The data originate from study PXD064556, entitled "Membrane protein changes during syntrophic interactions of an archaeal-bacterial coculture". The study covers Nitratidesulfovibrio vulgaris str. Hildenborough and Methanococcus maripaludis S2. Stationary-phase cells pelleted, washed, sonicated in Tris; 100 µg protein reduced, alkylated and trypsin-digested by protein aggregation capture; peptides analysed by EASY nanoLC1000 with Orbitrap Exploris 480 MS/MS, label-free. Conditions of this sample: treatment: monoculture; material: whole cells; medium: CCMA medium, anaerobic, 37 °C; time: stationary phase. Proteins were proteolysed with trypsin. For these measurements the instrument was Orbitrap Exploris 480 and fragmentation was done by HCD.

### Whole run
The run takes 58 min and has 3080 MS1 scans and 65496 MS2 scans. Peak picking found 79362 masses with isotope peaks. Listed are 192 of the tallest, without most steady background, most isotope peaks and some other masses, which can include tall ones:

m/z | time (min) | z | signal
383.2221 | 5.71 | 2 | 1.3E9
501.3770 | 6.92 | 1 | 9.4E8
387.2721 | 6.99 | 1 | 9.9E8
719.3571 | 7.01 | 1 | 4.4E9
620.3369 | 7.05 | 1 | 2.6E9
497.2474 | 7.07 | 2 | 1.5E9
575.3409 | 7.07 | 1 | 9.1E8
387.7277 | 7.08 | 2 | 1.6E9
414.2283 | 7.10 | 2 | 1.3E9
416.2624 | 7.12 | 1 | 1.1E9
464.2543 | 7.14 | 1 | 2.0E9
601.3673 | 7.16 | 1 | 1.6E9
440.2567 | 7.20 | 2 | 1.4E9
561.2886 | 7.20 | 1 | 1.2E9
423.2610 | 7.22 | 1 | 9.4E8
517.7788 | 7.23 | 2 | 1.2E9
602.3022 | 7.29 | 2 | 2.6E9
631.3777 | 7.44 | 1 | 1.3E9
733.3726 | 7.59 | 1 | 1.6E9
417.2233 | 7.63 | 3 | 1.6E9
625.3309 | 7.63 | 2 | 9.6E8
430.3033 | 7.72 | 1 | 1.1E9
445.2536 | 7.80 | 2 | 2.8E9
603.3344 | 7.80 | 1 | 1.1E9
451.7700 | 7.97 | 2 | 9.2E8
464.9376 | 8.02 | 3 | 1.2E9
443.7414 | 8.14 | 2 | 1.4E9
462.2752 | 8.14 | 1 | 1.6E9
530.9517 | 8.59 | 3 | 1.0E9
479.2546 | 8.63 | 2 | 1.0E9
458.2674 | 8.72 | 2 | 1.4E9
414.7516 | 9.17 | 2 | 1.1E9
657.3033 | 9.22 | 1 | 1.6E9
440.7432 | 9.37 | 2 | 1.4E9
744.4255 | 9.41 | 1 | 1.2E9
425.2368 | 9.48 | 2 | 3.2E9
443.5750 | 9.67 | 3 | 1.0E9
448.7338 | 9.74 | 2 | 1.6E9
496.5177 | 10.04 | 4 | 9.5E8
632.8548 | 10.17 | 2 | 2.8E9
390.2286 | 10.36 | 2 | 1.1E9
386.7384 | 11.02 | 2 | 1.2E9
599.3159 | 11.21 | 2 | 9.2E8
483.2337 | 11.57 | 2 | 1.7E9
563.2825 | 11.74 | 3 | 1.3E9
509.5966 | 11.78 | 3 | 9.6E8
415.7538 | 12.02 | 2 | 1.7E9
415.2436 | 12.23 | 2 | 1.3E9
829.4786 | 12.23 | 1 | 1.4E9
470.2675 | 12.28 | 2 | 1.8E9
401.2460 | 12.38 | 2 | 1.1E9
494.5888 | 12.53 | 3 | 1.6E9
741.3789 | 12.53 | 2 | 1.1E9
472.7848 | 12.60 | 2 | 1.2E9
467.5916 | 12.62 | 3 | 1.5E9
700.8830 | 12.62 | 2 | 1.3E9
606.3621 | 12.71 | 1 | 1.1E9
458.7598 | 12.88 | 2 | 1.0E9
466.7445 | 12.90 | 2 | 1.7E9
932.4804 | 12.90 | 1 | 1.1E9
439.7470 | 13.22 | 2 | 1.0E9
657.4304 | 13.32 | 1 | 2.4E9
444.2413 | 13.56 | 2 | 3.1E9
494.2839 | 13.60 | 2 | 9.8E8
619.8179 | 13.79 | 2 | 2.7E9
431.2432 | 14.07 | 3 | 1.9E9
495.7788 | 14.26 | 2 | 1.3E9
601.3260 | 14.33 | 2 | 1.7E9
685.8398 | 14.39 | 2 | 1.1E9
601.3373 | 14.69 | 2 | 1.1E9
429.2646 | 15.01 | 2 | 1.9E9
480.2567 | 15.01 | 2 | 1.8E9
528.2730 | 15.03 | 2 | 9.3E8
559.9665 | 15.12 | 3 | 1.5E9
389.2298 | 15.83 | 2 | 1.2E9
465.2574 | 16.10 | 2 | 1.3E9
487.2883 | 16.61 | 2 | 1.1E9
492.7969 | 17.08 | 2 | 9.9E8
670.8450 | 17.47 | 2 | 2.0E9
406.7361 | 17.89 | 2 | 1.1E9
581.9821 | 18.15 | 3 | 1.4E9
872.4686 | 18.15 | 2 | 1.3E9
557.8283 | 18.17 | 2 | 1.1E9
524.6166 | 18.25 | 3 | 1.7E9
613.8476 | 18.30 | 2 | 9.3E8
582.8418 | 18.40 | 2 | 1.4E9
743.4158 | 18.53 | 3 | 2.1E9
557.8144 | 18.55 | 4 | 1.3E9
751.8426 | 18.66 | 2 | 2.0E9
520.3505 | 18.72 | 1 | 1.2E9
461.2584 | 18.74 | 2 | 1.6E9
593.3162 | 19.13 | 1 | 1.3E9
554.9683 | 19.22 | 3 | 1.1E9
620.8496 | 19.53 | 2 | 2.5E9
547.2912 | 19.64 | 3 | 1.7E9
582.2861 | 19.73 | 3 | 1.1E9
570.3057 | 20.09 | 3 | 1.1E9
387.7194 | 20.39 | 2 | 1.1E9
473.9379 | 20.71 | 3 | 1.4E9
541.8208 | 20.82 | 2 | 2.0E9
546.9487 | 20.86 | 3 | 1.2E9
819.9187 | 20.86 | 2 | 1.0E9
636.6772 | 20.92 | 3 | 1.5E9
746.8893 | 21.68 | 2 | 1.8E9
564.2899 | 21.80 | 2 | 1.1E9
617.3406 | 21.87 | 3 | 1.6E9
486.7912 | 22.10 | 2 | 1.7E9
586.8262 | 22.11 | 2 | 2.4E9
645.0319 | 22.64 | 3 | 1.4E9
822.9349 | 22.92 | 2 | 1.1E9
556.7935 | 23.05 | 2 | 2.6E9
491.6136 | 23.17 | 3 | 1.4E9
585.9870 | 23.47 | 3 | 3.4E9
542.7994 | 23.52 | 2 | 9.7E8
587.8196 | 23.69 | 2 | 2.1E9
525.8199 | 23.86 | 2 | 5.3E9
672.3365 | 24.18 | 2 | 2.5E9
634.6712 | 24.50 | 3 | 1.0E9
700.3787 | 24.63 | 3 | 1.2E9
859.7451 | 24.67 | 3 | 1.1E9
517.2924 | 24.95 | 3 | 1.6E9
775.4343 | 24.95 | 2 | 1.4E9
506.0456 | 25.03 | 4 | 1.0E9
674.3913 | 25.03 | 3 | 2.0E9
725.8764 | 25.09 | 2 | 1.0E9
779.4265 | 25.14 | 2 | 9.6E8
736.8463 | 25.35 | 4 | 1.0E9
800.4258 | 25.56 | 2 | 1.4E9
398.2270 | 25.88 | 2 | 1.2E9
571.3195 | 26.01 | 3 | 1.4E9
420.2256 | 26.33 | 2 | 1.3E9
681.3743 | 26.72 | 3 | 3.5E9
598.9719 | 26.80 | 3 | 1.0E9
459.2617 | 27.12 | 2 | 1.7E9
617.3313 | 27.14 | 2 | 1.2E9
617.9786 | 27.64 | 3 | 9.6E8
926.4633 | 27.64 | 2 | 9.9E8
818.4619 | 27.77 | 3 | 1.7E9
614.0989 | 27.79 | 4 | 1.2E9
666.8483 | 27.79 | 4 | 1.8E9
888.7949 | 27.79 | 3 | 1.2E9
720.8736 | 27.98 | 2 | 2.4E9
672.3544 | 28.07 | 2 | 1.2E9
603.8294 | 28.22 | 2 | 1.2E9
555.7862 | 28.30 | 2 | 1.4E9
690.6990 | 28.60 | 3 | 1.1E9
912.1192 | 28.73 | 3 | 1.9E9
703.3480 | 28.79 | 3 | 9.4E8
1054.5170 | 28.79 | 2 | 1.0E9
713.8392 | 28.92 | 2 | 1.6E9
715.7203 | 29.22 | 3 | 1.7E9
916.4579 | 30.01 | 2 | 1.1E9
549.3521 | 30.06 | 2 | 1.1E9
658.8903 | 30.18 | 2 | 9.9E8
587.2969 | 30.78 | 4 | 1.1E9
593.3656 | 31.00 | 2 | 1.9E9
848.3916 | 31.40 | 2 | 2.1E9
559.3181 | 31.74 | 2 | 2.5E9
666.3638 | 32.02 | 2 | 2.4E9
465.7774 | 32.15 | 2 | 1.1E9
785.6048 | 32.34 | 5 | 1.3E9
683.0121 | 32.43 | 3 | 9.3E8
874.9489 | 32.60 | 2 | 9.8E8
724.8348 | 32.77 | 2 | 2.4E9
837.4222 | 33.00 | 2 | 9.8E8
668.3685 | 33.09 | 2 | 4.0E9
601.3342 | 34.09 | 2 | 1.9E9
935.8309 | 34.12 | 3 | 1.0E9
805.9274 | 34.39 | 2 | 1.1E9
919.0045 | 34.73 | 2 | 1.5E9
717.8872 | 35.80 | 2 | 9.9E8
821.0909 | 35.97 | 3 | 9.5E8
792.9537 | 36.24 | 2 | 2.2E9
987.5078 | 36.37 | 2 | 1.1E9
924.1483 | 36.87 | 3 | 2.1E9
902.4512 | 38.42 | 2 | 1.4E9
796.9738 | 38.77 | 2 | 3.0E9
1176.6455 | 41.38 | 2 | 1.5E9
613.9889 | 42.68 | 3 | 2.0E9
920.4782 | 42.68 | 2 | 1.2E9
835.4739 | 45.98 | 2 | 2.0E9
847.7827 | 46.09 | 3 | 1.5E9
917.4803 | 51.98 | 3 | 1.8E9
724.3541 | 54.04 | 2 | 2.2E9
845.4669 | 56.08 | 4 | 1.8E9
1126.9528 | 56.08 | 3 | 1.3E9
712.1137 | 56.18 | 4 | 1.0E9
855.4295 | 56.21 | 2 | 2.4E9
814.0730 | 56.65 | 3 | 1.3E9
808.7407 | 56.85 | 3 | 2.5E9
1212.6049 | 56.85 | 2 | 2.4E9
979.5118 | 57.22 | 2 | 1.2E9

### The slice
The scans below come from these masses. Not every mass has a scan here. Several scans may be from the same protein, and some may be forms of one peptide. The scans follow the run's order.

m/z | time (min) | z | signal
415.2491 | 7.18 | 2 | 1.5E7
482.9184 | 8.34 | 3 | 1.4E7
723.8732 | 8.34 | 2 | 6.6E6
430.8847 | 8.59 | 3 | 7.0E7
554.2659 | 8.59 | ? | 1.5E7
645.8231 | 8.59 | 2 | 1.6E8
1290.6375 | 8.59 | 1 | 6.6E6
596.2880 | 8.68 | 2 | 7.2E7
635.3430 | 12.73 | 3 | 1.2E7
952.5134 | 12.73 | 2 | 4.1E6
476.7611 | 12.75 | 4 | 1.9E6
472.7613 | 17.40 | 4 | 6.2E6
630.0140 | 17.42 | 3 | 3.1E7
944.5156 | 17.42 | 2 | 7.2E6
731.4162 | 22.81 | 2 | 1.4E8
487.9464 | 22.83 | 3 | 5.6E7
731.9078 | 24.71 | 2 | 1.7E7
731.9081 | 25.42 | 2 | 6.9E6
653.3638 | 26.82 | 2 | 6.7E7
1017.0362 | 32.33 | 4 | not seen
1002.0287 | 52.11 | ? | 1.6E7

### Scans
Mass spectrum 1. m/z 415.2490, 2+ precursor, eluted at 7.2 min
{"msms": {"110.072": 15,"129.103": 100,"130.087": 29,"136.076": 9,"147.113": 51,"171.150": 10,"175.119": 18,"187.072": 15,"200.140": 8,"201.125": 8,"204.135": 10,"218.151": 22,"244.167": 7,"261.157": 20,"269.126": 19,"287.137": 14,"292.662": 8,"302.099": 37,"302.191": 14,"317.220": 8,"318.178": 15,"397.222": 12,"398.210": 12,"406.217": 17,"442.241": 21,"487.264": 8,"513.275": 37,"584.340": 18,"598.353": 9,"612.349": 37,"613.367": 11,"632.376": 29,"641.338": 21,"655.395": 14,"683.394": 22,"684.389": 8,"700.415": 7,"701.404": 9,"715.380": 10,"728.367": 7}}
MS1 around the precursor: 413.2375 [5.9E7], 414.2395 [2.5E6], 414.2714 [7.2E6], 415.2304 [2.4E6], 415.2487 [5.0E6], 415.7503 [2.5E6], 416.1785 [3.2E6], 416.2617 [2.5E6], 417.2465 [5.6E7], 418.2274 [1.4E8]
Hits:
  RVADAVAK | probable
Source protein: Glyceraldehyde-3-phosphate dehydrogenase (gap, Q6M0E6)
Assigned peaks: {"y1+": 147.113, "y2+": 218.151, "y3+": 317.220, "b4+": 442.241, "b5+": 513.275, "b6+": 612.349, "y1-H2O+": 129.103, "y1-NH3+": 130.087, "y2-H2O+": 200.140, "y2-NH3+": 201.125}

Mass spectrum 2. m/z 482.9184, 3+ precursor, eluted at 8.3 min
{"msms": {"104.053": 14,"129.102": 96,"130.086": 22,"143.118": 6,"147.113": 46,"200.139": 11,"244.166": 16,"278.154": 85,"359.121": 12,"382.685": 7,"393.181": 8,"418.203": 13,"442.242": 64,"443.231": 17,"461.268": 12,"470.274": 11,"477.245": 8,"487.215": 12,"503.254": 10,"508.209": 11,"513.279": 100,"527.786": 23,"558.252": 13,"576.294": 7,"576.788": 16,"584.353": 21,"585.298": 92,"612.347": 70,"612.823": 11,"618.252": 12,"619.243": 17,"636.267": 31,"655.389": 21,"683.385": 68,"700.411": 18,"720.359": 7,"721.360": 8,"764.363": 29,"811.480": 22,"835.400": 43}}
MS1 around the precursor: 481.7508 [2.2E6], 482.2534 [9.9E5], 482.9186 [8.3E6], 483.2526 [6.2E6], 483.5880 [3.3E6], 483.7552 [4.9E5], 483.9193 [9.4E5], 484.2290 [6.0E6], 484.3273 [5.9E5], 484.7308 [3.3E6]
Against scan 1, this peptide measures about 617.25 Da heavier. Shared peaks include scan 1's b4+, b5+, b6+ and y1+. Shifted by that mass: that scan's y2+ to 835.400 (y7+ here).
Hits:
  RVADAVAKQDDMK | secure
Source protein: Glyceraldehyde-3-phosphate dehydrogenase (gap, Q6M0E6)
Assigned peaks: {"y1+": 147.113, "y2+": 278.154, "y3+": 393.181, "y4+": 508.209, "y5+": 636.267, "y6+": 764.363, "y6++": 382.685, "y7+": 835.400, "y7++": 418.203, "y9++": 503.254, "b4+": 442.242, "b5+": 513.279, "b6+": 612.347, "b7+": 683.385, "b8+": 811.480, "b9++": 470.274, "b10++": 527.786, "b11++": 585.298, "y1-H2O+": 129.102, "y1-NH3+": 130.086, "y5-H2O+": 618.252, "y5-NH3+": 619.243, "b9-H2O++": 461.268, "b11-H2O++": 576.294, "b11-NH3++": 576.788, "a6+": 584.353, "a7+": 655.389, "p-NH3+++": 477.245, "internal AK": 200.139, "internal QDD": 359.121, "internal KQDD": 487.215, "imm M": 104.053}

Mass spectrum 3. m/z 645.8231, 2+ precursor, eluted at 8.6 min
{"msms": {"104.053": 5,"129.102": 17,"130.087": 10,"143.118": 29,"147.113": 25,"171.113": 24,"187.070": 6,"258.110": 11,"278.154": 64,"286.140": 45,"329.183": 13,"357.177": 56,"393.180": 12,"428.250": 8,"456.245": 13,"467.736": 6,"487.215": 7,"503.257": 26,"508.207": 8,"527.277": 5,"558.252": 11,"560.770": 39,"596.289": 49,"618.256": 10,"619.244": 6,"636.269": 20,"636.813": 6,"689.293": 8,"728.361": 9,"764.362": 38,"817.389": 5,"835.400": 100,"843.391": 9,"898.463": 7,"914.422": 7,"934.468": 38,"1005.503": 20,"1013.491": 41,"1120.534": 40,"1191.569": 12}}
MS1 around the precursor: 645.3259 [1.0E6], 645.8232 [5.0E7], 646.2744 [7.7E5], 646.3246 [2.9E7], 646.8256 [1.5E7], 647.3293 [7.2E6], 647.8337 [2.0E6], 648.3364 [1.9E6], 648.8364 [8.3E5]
Compared with scan 2, the neutral mass is about 156.10 Da lighter. Recurring here: that scan's y1+, y2+, y3+, y4+, y5+, y6+, y7+ and y9++. Shifted by that mass: that scan's b4+ to 286.140 (b3+ here), b5+ to 357.177 (b4+ here), b6+ to 456.245 (b5+ here).
Hits:
  VADAVAKQDDMK | secure
Source protein: Glyceraldehyde-3-phosphate dehydrogenase (gap, Q6M0E6)
Assigned peaks: {"y1+": 147.113, "y2+": 278.154, "y3+": 393.180, "y4+": 508.207, "y5+": 636.269, "y6+": 764.362, "y7+": 835.400, "y8+": 934.468, "y8++": 467.736, "y9+": 1005.503, "y9++": 503.257, "y10+": 1120.534, "y10++": 560.770, "y11+": 1191.569, "y11++": 596.289, "b2+": 171.113, "b3+": 286.140, "b4+": 357.177, "b5+": 456.245, "b9+": 898.463, "b10+": 1013.491, "y1-H2O+": 129.102, "y1-NH3+": 130.087, "y5-H2O+": 618.256, "y5-NH3+": 619.244, "y7-H2O+": 817.389, "a2+": 143.118, "a4+": 329.183, "a5+": 428.250, "p-H2O++": 636.813, "internal AD": 187.070, "internal ADA": 258.110, "internal KQDD": 487.215, "imm M": 104.053}

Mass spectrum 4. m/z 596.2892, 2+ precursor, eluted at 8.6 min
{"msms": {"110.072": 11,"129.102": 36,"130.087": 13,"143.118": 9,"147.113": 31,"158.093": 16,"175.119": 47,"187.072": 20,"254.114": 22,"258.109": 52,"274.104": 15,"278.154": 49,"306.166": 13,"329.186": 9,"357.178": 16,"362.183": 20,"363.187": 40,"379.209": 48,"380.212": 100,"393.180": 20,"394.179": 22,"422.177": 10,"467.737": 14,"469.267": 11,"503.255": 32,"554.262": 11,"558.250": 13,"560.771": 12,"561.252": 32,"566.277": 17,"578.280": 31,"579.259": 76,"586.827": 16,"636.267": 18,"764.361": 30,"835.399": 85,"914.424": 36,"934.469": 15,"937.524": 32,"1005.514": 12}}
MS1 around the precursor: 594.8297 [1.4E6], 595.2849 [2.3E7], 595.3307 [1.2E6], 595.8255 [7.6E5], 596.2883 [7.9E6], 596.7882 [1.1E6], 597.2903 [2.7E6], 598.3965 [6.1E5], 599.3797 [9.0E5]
Compared with scan 3, the neutral mass is about 99.07 Da lighter. Recurring here: that scan's y5+, y6+, y7+, y8+, y8++, y9+, y9++ and y10++. Moved by the same mass: scan 3's b3+ to 187.072 (b2+ here), b4+ to 258.109 (b3+ here), b5+ to 357.178 (b4+ here), b10+ to 914.424 (b9+ here).
Hits:
  ADAVAKQDDMK | secure
Source protein: Glyceraldehyde-3-phosphate dehydrogenase (gap, Q6M0E6)
Assigned peaks: {"y1+": 147.113, "y2+": 278.154, "y3+": 393.180, "y5+": 636.267, "y6+": 764.361, "y7+": 835.399, "y8+": 934.469, "y8++": 467.737, "y9+": 1005.514, "y9++": 503.255, "y10++": 560.771, "b2+": 187.072, "b3+": 258.109, "b4+": 357.178, "b9+": 914.424, "y1-H2O+": 129.102, "y1-NH3+": 130.087}

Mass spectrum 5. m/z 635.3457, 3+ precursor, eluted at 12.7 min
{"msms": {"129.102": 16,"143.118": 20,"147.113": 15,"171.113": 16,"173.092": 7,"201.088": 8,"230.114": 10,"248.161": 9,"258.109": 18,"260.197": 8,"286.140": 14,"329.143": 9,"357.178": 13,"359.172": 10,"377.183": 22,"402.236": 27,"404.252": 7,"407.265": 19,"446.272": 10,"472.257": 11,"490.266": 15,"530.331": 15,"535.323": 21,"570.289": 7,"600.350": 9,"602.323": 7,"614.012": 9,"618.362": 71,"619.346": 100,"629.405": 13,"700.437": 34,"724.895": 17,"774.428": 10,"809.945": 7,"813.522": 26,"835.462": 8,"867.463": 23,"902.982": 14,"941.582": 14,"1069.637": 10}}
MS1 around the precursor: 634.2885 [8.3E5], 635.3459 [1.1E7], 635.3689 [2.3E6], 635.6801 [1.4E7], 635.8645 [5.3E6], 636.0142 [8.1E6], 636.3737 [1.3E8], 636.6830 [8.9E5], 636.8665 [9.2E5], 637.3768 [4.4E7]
Compared with scan 3, this peptide measures about 613.38 Da heavier. The peaks in common include that scan's b2+, b3+, b4+ and y1+. Moved by the same mass, divided by the ion's charge: scan 3's y8++ to 774.428 (y14++ here), y9++ to 809.945 (y15++ here), y10++ to 867.463 (y16++ here), y11++ to 902.982 (y17++ here).
Hits:
  VADAVAKQDDM(ox)KVIGVTK | secure
Source protein: Glyceraldehyde-3-phosphate dehydrogenase (gap, Q6M0E6)
Assigned peaks: {"y1+": 147.113, "y2+": 248.161, "y4+": 404.252, "y8++": 446.272, "y13++": 724.895, "y14++": 774.428, "y15++": 809.945, "y16++": 867.463, "y17++": 902.982, "y17+++": 602.323, "b2+": 171.113, "b3+": 286.140, "b4+": 357.178, "y1-H2O+": 129.102, "y16-CH4SO++": 835.462, "a2+": 143.118, "p-CH4SO+++": 614.012, "internal ADA": 258.109}

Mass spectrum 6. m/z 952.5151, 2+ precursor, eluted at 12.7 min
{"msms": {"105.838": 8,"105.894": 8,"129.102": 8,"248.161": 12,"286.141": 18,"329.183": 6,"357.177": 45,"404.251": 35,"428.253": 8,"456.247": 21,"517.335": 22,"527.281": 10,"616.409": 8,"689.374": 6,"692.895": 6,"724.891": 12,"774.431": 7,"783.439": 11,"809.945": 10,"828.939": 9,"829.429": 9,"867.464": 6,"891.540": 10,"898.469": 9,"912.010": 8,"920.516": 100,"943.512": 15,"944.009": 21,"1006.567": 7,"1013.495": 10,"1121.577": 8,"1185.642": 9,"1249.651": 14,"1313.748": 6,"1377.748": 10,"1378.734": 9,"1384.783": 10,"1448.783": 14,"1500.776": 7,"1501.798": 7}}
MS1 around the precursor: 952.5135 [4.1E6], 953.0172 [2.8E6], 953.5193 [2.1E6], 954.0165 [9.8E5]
The same neutral mass as scan 5, in a different charge state and at about the same time. Shared peaks include scan 5's b3+, b4+, y2+, y4+, y13++, y14++, y15++ and y16++.
Hits:
  VADAVAKQDDM(ox)KVIGVTK | secure
Source protein: Glyceraldehyde-3-phosphate dehydrogenase (gap, Q6M0E6)
Assigned peaks: {"y2+": 248.161, "y4+": 404.251, "y5+": 517.335, "y6+": 616.409, "y8+": 891.540, "y9+": 1006.567, "y10+": 1121.577, "y11+": 1249.651, "y12+": 1377.748, "y12++": 689.374, "y13+": 1448.783, "y13++": 724.891, "y14++": 774.431, "y15++": 809.945, "y16++": 867.464, "b3+": 286.141, "b4+": 357.177, "b5+": 456.247, "b6+": 527.281, "b8+": 783.439, "b9+": 898.469, "b10+": 1013.495, "b14+": 1500.776, "b16++": 828.939, "y1-H2O+": 129.102, "y12-CH4SO+": 1313.748, "y13-CH4SO+": 1384.783, "y13-CH4SO++": 692.895, "a4+": 329.183, "a5+": 428.253, "p-CH4SO++": 920.516, "p-H2O++": 943.512, "p-NH3++": 944.009}

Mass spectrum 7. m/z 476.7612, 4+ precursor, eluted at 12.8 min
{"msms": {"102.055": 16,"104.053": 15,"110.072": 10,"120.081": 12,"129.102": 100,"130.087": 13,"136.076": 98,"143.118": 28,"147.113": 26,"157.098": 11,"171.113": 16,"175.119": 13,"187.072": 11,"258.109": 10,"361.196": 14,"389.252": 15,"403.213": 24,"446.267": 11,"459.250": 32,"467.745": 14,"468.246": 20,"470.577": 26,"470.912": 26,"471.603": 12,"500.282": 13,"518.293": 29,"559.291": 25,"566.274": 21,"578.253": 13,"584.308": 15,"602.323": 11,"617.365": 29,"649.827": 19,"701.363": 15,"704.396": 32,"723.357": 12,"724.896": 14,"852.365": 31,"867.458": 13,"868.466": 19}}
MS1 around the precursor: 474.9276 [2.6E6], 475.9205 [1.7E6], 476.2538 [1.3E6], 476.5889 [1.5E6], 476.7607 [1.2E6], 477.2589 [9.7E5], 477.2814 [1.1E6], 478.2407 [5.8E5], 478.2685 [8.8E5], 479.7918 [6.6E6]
The same neutral mass as scan 5, in a different charge state and at about the same time. Recurring here: that scan's b2+, y1+, y8++, y13++, y16++ and y17+++.
Hits:
  VADAVAKQDDM(ox)KVIGVTK | probable
Source protein: Glyceraldehyde-3-phosphate dehydrogenase (gap, Q6M0E6)
Assigned peaks: {"y1+": 147.113, "y8++": 446.267, "y13++": 724.896, "y16++": 867.458, "y17+++": 602.323, "b2+": 171.113, "y1-H2O+": 129.102, "y1-NH3+": 130.087, "a2+": 143.118, "imm M": 104.053}

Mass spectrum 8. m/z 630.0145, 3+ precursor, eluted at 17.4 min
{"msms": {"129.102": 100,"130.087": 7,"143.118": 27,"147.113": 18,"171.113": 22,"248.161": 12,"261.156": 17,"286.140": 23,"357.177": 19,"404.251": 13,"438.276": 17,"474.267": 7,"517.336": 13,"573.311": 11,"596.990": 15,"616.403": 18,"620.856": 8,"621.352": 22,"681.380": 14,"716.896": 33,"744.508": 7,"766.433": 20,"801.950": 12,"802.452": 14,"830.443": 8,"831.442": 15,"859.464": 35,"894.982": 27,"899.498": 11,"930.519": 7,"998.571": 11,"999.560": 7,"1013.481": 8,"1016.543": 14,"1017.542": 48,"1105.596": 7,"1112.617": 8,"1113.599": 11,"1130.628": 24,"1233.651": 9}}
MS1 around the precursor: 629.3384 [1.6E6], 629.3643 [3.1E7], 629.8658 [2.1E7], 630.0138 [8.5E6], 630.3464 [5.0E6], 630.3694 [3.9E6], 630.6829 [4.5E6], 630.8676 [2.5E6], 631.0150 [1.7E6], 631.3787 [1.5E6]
Compared with scan 5, this peptide measures about 15.99 Da lighter. Shared peaks include scan 5's b2+, b3+, b4+, y1+, y2+ and y4+. Shifted by that mass, divided by the ion's charge: scan 5's y8++ to 438.276, y13++ to 716.896, y14++ to 766.433, y15++ to 801.950, y16++ to 859.464.
Hits:
  VADAVAKQDDMKVIGVTK | secure
Source protein: Glyceraldehyde-3-phosphate dehydrogenase (gap, Q6M0E6)
Assigned peaks: {"y1+": 147.113, "y2+": 248.161, "y4+": 404.251, "y5+": 517.336, "y6+": 616.403, "y8++": 438.276, "y10+": 1105.596, "y11+": 1233.651, "y12++": 681.380, "y13++": 716.896, "y14++": 766.433, "y15++": 801.950, "y16++": 859.464, "y16+++": 573.311, "y17++": 894.982, "y17+++": 596.990, "b2+": 171.113, "b3+": 286.140, "b4+": 357.177, "y1-H2O+": 129.102, "y1-NH3+": 130.087, "a2+": 143.118, "y15++ isotope": 802.452}

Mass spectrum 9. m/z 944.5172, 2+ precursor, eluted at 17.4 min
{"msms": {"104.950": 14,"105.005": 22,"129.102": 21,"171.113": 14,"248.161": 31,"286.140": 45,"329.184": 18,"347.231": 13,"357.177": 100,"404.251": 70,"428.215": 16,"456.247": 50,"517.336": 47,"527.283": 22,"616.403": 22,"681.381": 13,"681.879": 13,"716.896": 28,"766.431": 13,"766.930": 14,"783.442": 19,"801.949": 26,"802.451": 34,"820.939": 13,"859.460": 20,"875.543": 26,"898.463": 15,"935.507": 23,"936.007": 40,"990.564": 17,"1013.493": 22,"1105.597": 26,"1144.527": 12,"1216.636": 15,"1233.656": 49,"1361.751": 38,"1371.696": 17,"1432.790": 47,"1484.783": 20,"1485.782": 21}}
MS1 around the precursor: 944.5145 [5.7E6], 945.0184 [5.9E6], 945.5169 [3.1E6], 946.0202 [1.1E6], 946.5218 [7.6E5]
Same neutral mass as scan 8, at another charge and at about the same time. Shared peaks include that scan's y6+, y10+, y11+, y12++, y13++, y14++, y15++ and y16++.
Hits:
  VADAVAKQDDMKVIGVTK | secure
Source protein: Glyceraldehyde-3-phosphate dehydrogenase (gap, Q6M0E6)
Assigned peaks: {"y2+": 248.161, "y3+": 347.231, "y4+": 404.251, "y5+": 517.336, "y6+": 616.403, "y8+": 875.543, "y9+": 990.564, "y10+": 1105.597, "y11+": 1233.656, "y12+": 1361.751, "y12++": 681.381, "y13+": 1432.790, "y13++": 716.896, "y14++": 766.431, "y15++": 801.949, "y16++": 859.460, "b2+": 171.113, "b3+": 286.140, "b4+": 357.177, "b5+": 456.247, "b6+": 527.283, "b8+": 783.442, "b9+": 898.463, "b10+": 1013.493, "b11+": 1144.527, "b13+": 1371.696, "b14+": 1484.783, "b16++": 820.939, "y1-H2O+": 129.102, "y11-NH3+": 1216.636, "a4+": 329.184, "p-H2O++": 935.507, "p-NH3++": 936.007, "y12++ isotope": 681.879, "y14++ isotope": 766.930, "y15++ isotope": 802.451, "b14+ isotope": 1485.782}

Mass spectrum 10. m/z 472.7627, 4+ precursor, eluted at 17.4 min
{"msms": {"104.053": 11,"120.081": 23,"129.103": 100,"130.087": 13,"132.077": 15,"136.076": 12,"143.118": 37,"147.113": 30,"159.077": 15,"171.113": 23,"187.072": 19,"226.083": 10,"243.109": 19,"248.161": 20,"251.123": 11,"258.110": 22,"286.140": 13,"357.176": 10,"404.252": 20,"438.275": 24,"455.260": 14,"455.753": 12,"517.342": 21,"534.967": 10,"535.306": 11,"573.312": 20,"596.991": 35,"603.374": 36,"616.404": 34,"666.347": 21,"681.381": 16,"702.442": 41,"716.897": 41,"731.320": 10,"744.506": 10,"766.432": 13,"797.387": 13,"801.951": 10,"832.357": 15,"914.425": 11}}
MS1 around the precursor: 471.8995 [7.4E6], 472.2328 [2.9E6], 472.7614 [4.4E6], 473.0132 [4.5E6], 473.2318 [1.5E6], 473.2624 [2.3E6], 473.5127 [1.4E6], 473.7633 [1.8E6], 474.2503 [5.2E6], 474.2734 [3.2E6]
The same neutral mass as scan 8, at another charge and at about the same time. Recurring here: scan 8's y6+, y8++, y12++, y13++, y14++, y15++, y16+++ and y17+++.
Hits:
  VADAVAKQDDMKVIGVTK | secure
Source protein: Glyceraldehyde-3-phosphate dehydrogenase (gap, Q6M0E6)
Assigned peaks: {"y1+": 147.113, "y2+": 248.161, "y4+": 404.252, "y6+": 616.404, "y7+": 744.506, "y8++": 438.275, "y12++": 681.381, "y13++": 716.897, "y14++": 766.432, "y15++": 801.951, "y15+++": 534.967, "y16+++": 573.312, "y17+++": 596.991, "b2+": 171.113, "b3+": 286.140, "b4+": 357.176, "y1-H2O+": 129.103, "y1-NH3+": 130.087, "a2+": 143.118, "internal AD-CO": 159.077, "internal AD": 187.072, "internal ADA": 258.110, "imm M": 104.053, "y15+++ isotope": 535.306}

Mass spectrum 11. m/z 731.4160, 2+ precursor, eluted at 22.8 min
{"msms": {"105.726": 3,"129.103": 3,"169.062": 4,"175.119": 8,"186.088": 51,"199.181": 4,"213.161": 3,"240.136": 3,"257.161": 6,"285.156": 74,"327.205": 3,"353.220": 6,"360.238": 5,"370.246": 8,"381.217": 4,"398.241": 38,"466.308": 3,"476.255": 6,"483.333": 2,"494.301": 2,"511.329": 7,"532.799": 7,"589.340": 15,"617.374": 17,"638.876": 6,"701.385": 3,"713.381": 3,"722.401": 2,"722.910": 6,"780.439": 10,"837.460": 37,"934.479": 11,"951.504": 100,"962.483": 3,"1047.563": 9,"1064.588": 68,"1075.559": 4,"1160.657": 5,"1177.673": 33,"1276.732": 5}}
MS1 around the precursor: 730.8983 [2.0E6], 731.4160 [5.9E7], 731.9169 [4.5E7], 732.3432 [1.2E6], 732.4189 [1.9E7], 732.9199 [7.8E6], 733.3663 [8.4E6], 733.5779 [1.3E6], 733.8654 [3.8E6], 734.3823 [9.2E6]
Hits:
  ANVLINGYGSIGKR | secure
Source protein: Glyceraldehyde-3-phosphate dehydrogenase (gap, Q6M0E6)
Assigned peaks: {"y1+": 175.119, "y3+": 360.238, "y6+": 617.374, "y7+": 780.439, "y8+": 837.460, "y9+": 951.504, "y9++": 476.255, "y10+": 1064.588, "y10++": 532.799, "y11+": 1177.673, "y11++": 589.340, "y12+": 1276.732, "y12++": 638.876, "b2+": 186.088, "b3+": 285.156, "b4+": 398.241, "b5+": 511.329, "y9-NH3+": 934.479, "y10-NH3+": 1047.563, "b2-NH3+": 169.062, "b4-NH3+": 381.217, "b5-NH3+": 494.301, "a3+": 257.161, "a4+": 370.246, "a5+": 483.333, "internal VL": 213.161, "internal NVL": 327.205}

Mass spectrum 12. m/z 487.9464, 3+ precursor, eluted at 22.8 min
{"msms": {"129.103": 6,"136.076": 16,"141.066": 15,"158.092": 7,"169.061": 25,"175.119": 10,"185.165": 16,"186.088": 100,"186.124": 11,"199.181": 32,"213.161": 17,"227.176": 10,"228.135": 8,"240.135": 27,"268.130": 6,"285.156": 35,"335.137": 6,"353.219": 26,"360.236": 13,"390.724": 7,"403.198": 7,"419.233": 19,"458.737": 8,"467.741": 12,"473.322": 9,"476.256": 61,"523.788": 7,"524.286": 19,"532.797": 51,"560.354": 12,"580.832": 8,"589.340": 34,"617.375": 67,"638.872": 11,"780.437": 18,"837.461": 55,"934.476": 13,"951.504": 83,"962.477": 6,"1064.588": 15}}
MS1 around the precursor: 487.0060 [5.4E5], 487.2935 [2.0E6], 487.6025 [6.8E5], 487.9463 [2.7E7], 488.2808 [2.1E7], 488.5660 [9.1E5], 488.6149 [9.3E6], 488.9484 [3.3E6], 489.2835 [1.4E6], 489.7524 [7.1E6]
The same neutral mass as scan 11, at another charge and at about the same time. Recurring here: that scan's y7+, y8+, y9+, y9++, y10+, y10++, y11++ and y12++.
Hits:
  ANVLINGYGSIGKR | secure
Source protein: Glyceraldehyde-3-phosphate dehydrogenase (gap, Q6M0E6)
Assigned peaks: {"y1+": 175.119, "y3+": 360.236, "y4+": 473.322, "y5+": 560.354, "y6+": 617.375, "y7+": 780.437, "y7++": 390.724, "y8+": 837.461, "y8++": 419.233, "y9+": 951.504, "y9++": 476.256, "y10+": 1064.588, "y10++": 532.797, "y11++": 589.340, "y12++": 638.872, "b2+": 186.088, "b3+": 285.156, "y9-NH3+": 934.476, "y9-NH3++": 467.741, "y10-H2O++": 523.788, "y10-NH3++": 524.286, "y11-NH3++": 580.832, "b2-NH3+": 169.061, "b3-NH3+": 268.130, "a2+": 158.092, "internal VL-CO": 185.165, "internal GK": 186.124, "internal LI-CO": 199.181, "internal VL": 213.161, "internal LI": 227.176, "internal IN": 228.135, "internal NGY": 335.137, "imm Y": 136.076}

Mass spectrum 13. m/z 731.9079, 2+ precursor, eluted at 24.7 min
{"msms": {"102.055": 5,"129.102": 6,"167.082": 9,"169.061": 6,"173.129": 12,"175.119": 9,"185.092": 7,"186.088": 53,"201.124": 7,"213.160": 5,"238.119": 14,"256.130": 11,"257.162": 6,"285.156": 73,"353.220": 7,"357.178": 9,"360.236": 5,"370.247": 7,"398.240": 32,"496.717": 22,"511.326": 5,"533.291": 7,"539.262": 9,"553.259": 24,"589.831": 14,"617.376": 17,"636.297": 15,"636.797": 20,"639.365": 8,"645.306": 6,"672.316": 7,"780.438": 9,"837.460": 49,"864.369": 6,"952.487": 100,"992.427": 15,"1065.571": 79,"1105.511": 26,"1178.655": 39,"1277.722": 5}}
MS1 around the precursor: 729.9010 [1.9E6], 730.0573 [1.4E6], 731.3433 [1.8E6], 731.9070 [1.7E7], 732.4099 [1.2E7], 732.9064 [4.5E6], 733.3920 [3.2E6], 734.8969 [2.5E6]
Against scan 11, this peptide measures about 0.98 Da heavier. Shared peaks include that scan's b3+, b4+, b5+, y1+, y3+, y6+, y7+ and y8+. Shifted by that mass, divided by the ion's charge: scan 11's y9+ to 952.487, y10+ to 1065.571, y10++ to 533.291, y11+ to 1178.655, y11++ to 589.831.
Hits:
  ANVLIN(deam)GYGSIGKR | secure
Source protein: Glyceraldehyde-3-phosphate dehydrogenase (gap, Q6M0E6)
Assigned peaks: {"y1+": 175.119, "y3+": 360.236, "y6+": 617.376, "y7+": 780.438, "y8+": 837.460, "y9+": 952.487, "y10+": 1065.571, "y10++": 533.291, "y11+": 1178.655, "y11++": 589.831, "y12+": 1277.722, "y12++": 639.365, "b2+": 186.088, "b3+": 285.156, "b4+": 398.240, "b5+": 511.326, "b2-NH3+": 169.061, "a3+": 257.162, "a4+": 370.247, "internal SI-CO": 173.129, "internal SI": 201.124, "internal VL": 213.160}

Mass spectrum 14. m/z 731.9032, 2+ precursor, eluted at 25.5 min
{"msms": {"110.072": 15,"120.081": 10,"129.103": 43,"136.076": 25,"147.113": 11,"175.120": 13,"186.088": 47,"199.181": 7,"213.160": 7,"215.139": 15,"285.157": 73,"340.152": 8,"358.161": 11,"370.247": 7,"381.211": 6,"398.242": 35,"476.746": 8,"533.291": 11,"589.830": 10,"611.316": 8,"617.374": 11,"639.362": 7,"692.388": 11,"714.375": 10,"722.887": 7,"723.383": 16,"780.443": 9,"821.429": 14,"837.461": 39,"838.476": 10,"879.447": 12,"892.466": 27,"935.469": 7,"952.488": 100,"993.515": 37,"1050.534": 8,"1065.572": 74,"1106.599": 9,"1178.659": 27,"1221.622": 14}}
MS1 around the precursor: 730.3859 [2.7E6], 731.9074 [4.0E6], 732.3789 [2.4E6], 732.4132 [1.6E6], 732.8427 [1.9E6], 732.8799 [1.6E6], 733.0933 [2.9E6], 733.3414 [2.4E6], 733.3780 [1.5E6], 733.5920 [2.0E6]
Same precursor as scan 13. The peaks in common include scan 13's y7+, y8+, y9+, y10+, y10++, y11+, y11++ and y12++.
Hits:
  ANVLIN(deam)GYGSIGKR | secure
Source protein: Glyceraldehyde-3-phosphate dehydrogenase (gap, Q6M0E6)
Assigned peaks: {"y1+": 175.120, "y6+": 617.374, "y7+": 780.443, "y8+": 837.461, "y9+": 952.488, "y9++": 476.746, "y10+": 1065.572, "y10++": 533.291, "y11+": 1178.659, "y11++": 589.830, "y12++": 639.362, "b2+": 186.088, "b3+": 285.157, "b4+": 398.242, "y9-NH3+": 935.469, "b4-NH3+": 381.211, "a4+": 370.247, "internal VL": 213.160, "imm Y": 136.076}

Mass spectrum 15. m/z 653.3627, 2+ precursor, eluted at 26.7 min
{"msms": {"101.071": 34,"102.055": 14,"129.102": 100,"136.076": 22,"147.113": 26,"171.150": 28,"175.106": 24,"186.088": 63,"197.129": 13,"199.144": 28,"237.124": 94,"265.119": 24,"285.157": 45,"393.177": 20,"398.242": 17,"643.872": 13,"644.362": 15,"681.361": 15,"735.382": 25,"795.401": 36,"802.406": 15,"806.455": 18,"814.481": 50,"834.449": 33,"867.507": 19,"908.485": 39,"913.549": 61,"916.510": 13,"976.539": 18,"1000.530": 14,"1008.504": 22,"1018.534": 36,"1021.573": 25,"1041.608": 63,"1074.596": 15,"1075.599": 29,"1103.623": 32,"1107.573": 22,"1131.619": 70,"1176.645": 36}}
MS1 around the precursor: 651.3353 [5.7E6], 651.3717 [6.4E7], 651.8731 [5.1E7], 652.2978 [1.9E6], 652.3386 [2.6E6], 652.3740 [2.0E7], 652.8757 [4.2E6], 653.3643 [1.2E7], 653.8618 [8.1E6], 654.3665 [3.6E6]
Compared with scan 12, the neutral mass is about 156.11 Da lighter. Recurring here: that scan's b2+ and b3+. Moved by the same mass: scan 12's y8+ to 681.361 (y7+ here), y9+ to 795.401 (y8+ here), y10+ to 908.485 (y9+ here).
Hits:
  ANVLINGYGSIGK | secure
Source protein: Glyceraldehyde-3-phosphate dehydrogenase (gap, Q6M0E6)
Assigned peaks: {"y1+": 147.113, "y7+": 681.361, "y8+": 795.401, "y9+": 908.485, "y10+": 1021.573, "b2+": 186.088, "b3+": 285.157, "b4+": 398.242, "y1-H2O+": 129.102, "y11-NH3+": 1103.623, "p-H2O++": 644.362, "imm Y": 136.076}

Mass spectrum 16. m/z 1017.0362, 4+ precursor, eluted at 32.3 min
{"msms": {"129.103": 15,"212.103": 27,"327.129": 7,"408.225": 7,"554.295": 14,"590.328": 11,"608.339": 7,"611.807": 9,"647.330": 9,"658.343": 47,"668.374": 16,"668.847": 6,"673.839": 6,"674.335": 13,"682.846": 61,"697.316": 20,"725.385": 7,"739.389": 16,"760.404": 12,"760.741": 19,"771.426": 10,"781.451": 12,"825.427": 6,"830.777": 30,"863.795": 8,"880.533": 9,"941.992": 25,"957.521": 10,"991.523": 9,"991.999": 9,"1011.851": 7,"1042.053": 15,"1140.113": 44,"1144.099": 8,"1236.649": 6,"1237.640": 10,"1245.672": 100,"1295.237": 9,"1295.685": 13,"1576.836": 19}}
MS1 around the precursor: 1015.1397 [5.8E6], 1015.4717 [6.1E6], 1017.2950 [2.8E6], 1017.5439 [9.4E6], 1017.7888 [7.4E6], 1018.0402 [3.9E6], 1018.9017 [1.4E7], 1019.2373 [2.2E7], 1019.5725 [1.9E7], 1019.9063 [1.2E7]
Hits:
  AADPNDIKTGPVNAIVPNPVTVPSHHGPDVVSVIPQLDGK | uncertain
Source protein: a variant or close relative of Glyceraldehyde-3-phosphate dehydrogenase (gap, Q6M0E6), if the peptide is right
Assigned peaks: {"b7+": 697.316, "b13++": 647.330, "b14++": 682.846, "b15++": 739.389, "b16+": 1576.836, "y1-H2O+": 129.103, "y24-NH3++": 1236.649, "b14-H2O++": 673.839, "b14-NH3++": 674.335, "internal DPN": 327.129, "internal VPNP": 408.225, "internal PNPVTV": 608.339}

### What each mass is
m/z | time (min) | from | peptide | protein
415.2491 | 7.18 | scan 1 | RVADAVAK | gap
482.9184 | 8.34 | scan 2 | RVADAVAKQDDMK | gap
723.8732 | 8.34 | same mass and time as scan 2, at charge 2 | RVADAVAKQDDMK | gap
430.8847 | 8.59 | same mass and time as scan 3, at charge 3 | VADAVAKQDDMK | gap
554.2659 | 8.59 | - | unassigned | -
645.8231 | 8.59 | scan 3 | VADAVAKQDDMK | gap
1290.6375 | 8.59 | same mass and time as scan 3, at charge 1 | VADAVAKQDDMK | gap
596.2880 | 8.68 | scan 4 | ADAVAKQDDMK | gap
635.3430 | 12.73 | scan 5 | VADAVAKQDDM(ox)KVIGVTK | gap
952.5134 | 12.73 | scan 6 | VADAVAKQDDM(ox)KVIGVTK | gap
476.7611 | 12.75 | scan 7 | VADAVAKQDDM(ox)KVIGVTK | gap
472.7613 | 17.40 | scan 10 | VADAVAKQDDMKVIGVTK | gap
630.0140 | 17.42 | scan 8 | VADAVAKQDDMKVIGVTK | gap
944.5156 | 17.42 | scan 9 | VADAVAKQDDMKVIGVTK | gap
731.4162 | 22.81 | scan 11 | ANVLINGYGSIGKR | gap
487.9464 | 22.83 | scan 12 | ANVLINGYGSIGKR | gap
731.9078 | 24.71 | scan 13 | ANVLIN(deam)GYGSIGKR | gap
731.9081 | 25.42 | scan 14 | ANVLIN(deam)GYGSIGKR | gap
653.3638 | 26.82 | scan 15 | ANVLINGYGSIGK | gap
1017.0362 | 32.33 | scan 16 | AADPNDIKTGPVNAIVPNPVTVPSHHGPDVVSVIPQLDGK (uncertain) | a variant or close relative of gap, if the peptide is right
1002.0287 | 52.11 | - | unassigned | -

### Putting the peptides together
- Scans 1, 2, 3, 4, 5, 6, 7, 8, 9, 10, 11, 12, 13, 14 and 15: 7 peptides of Glyceraldehyde-3-phosphate dehydrogenase (gap, Q6M0E6). These scans cover residues 2-33 of its 340 residues. Scan 16 may belong here too.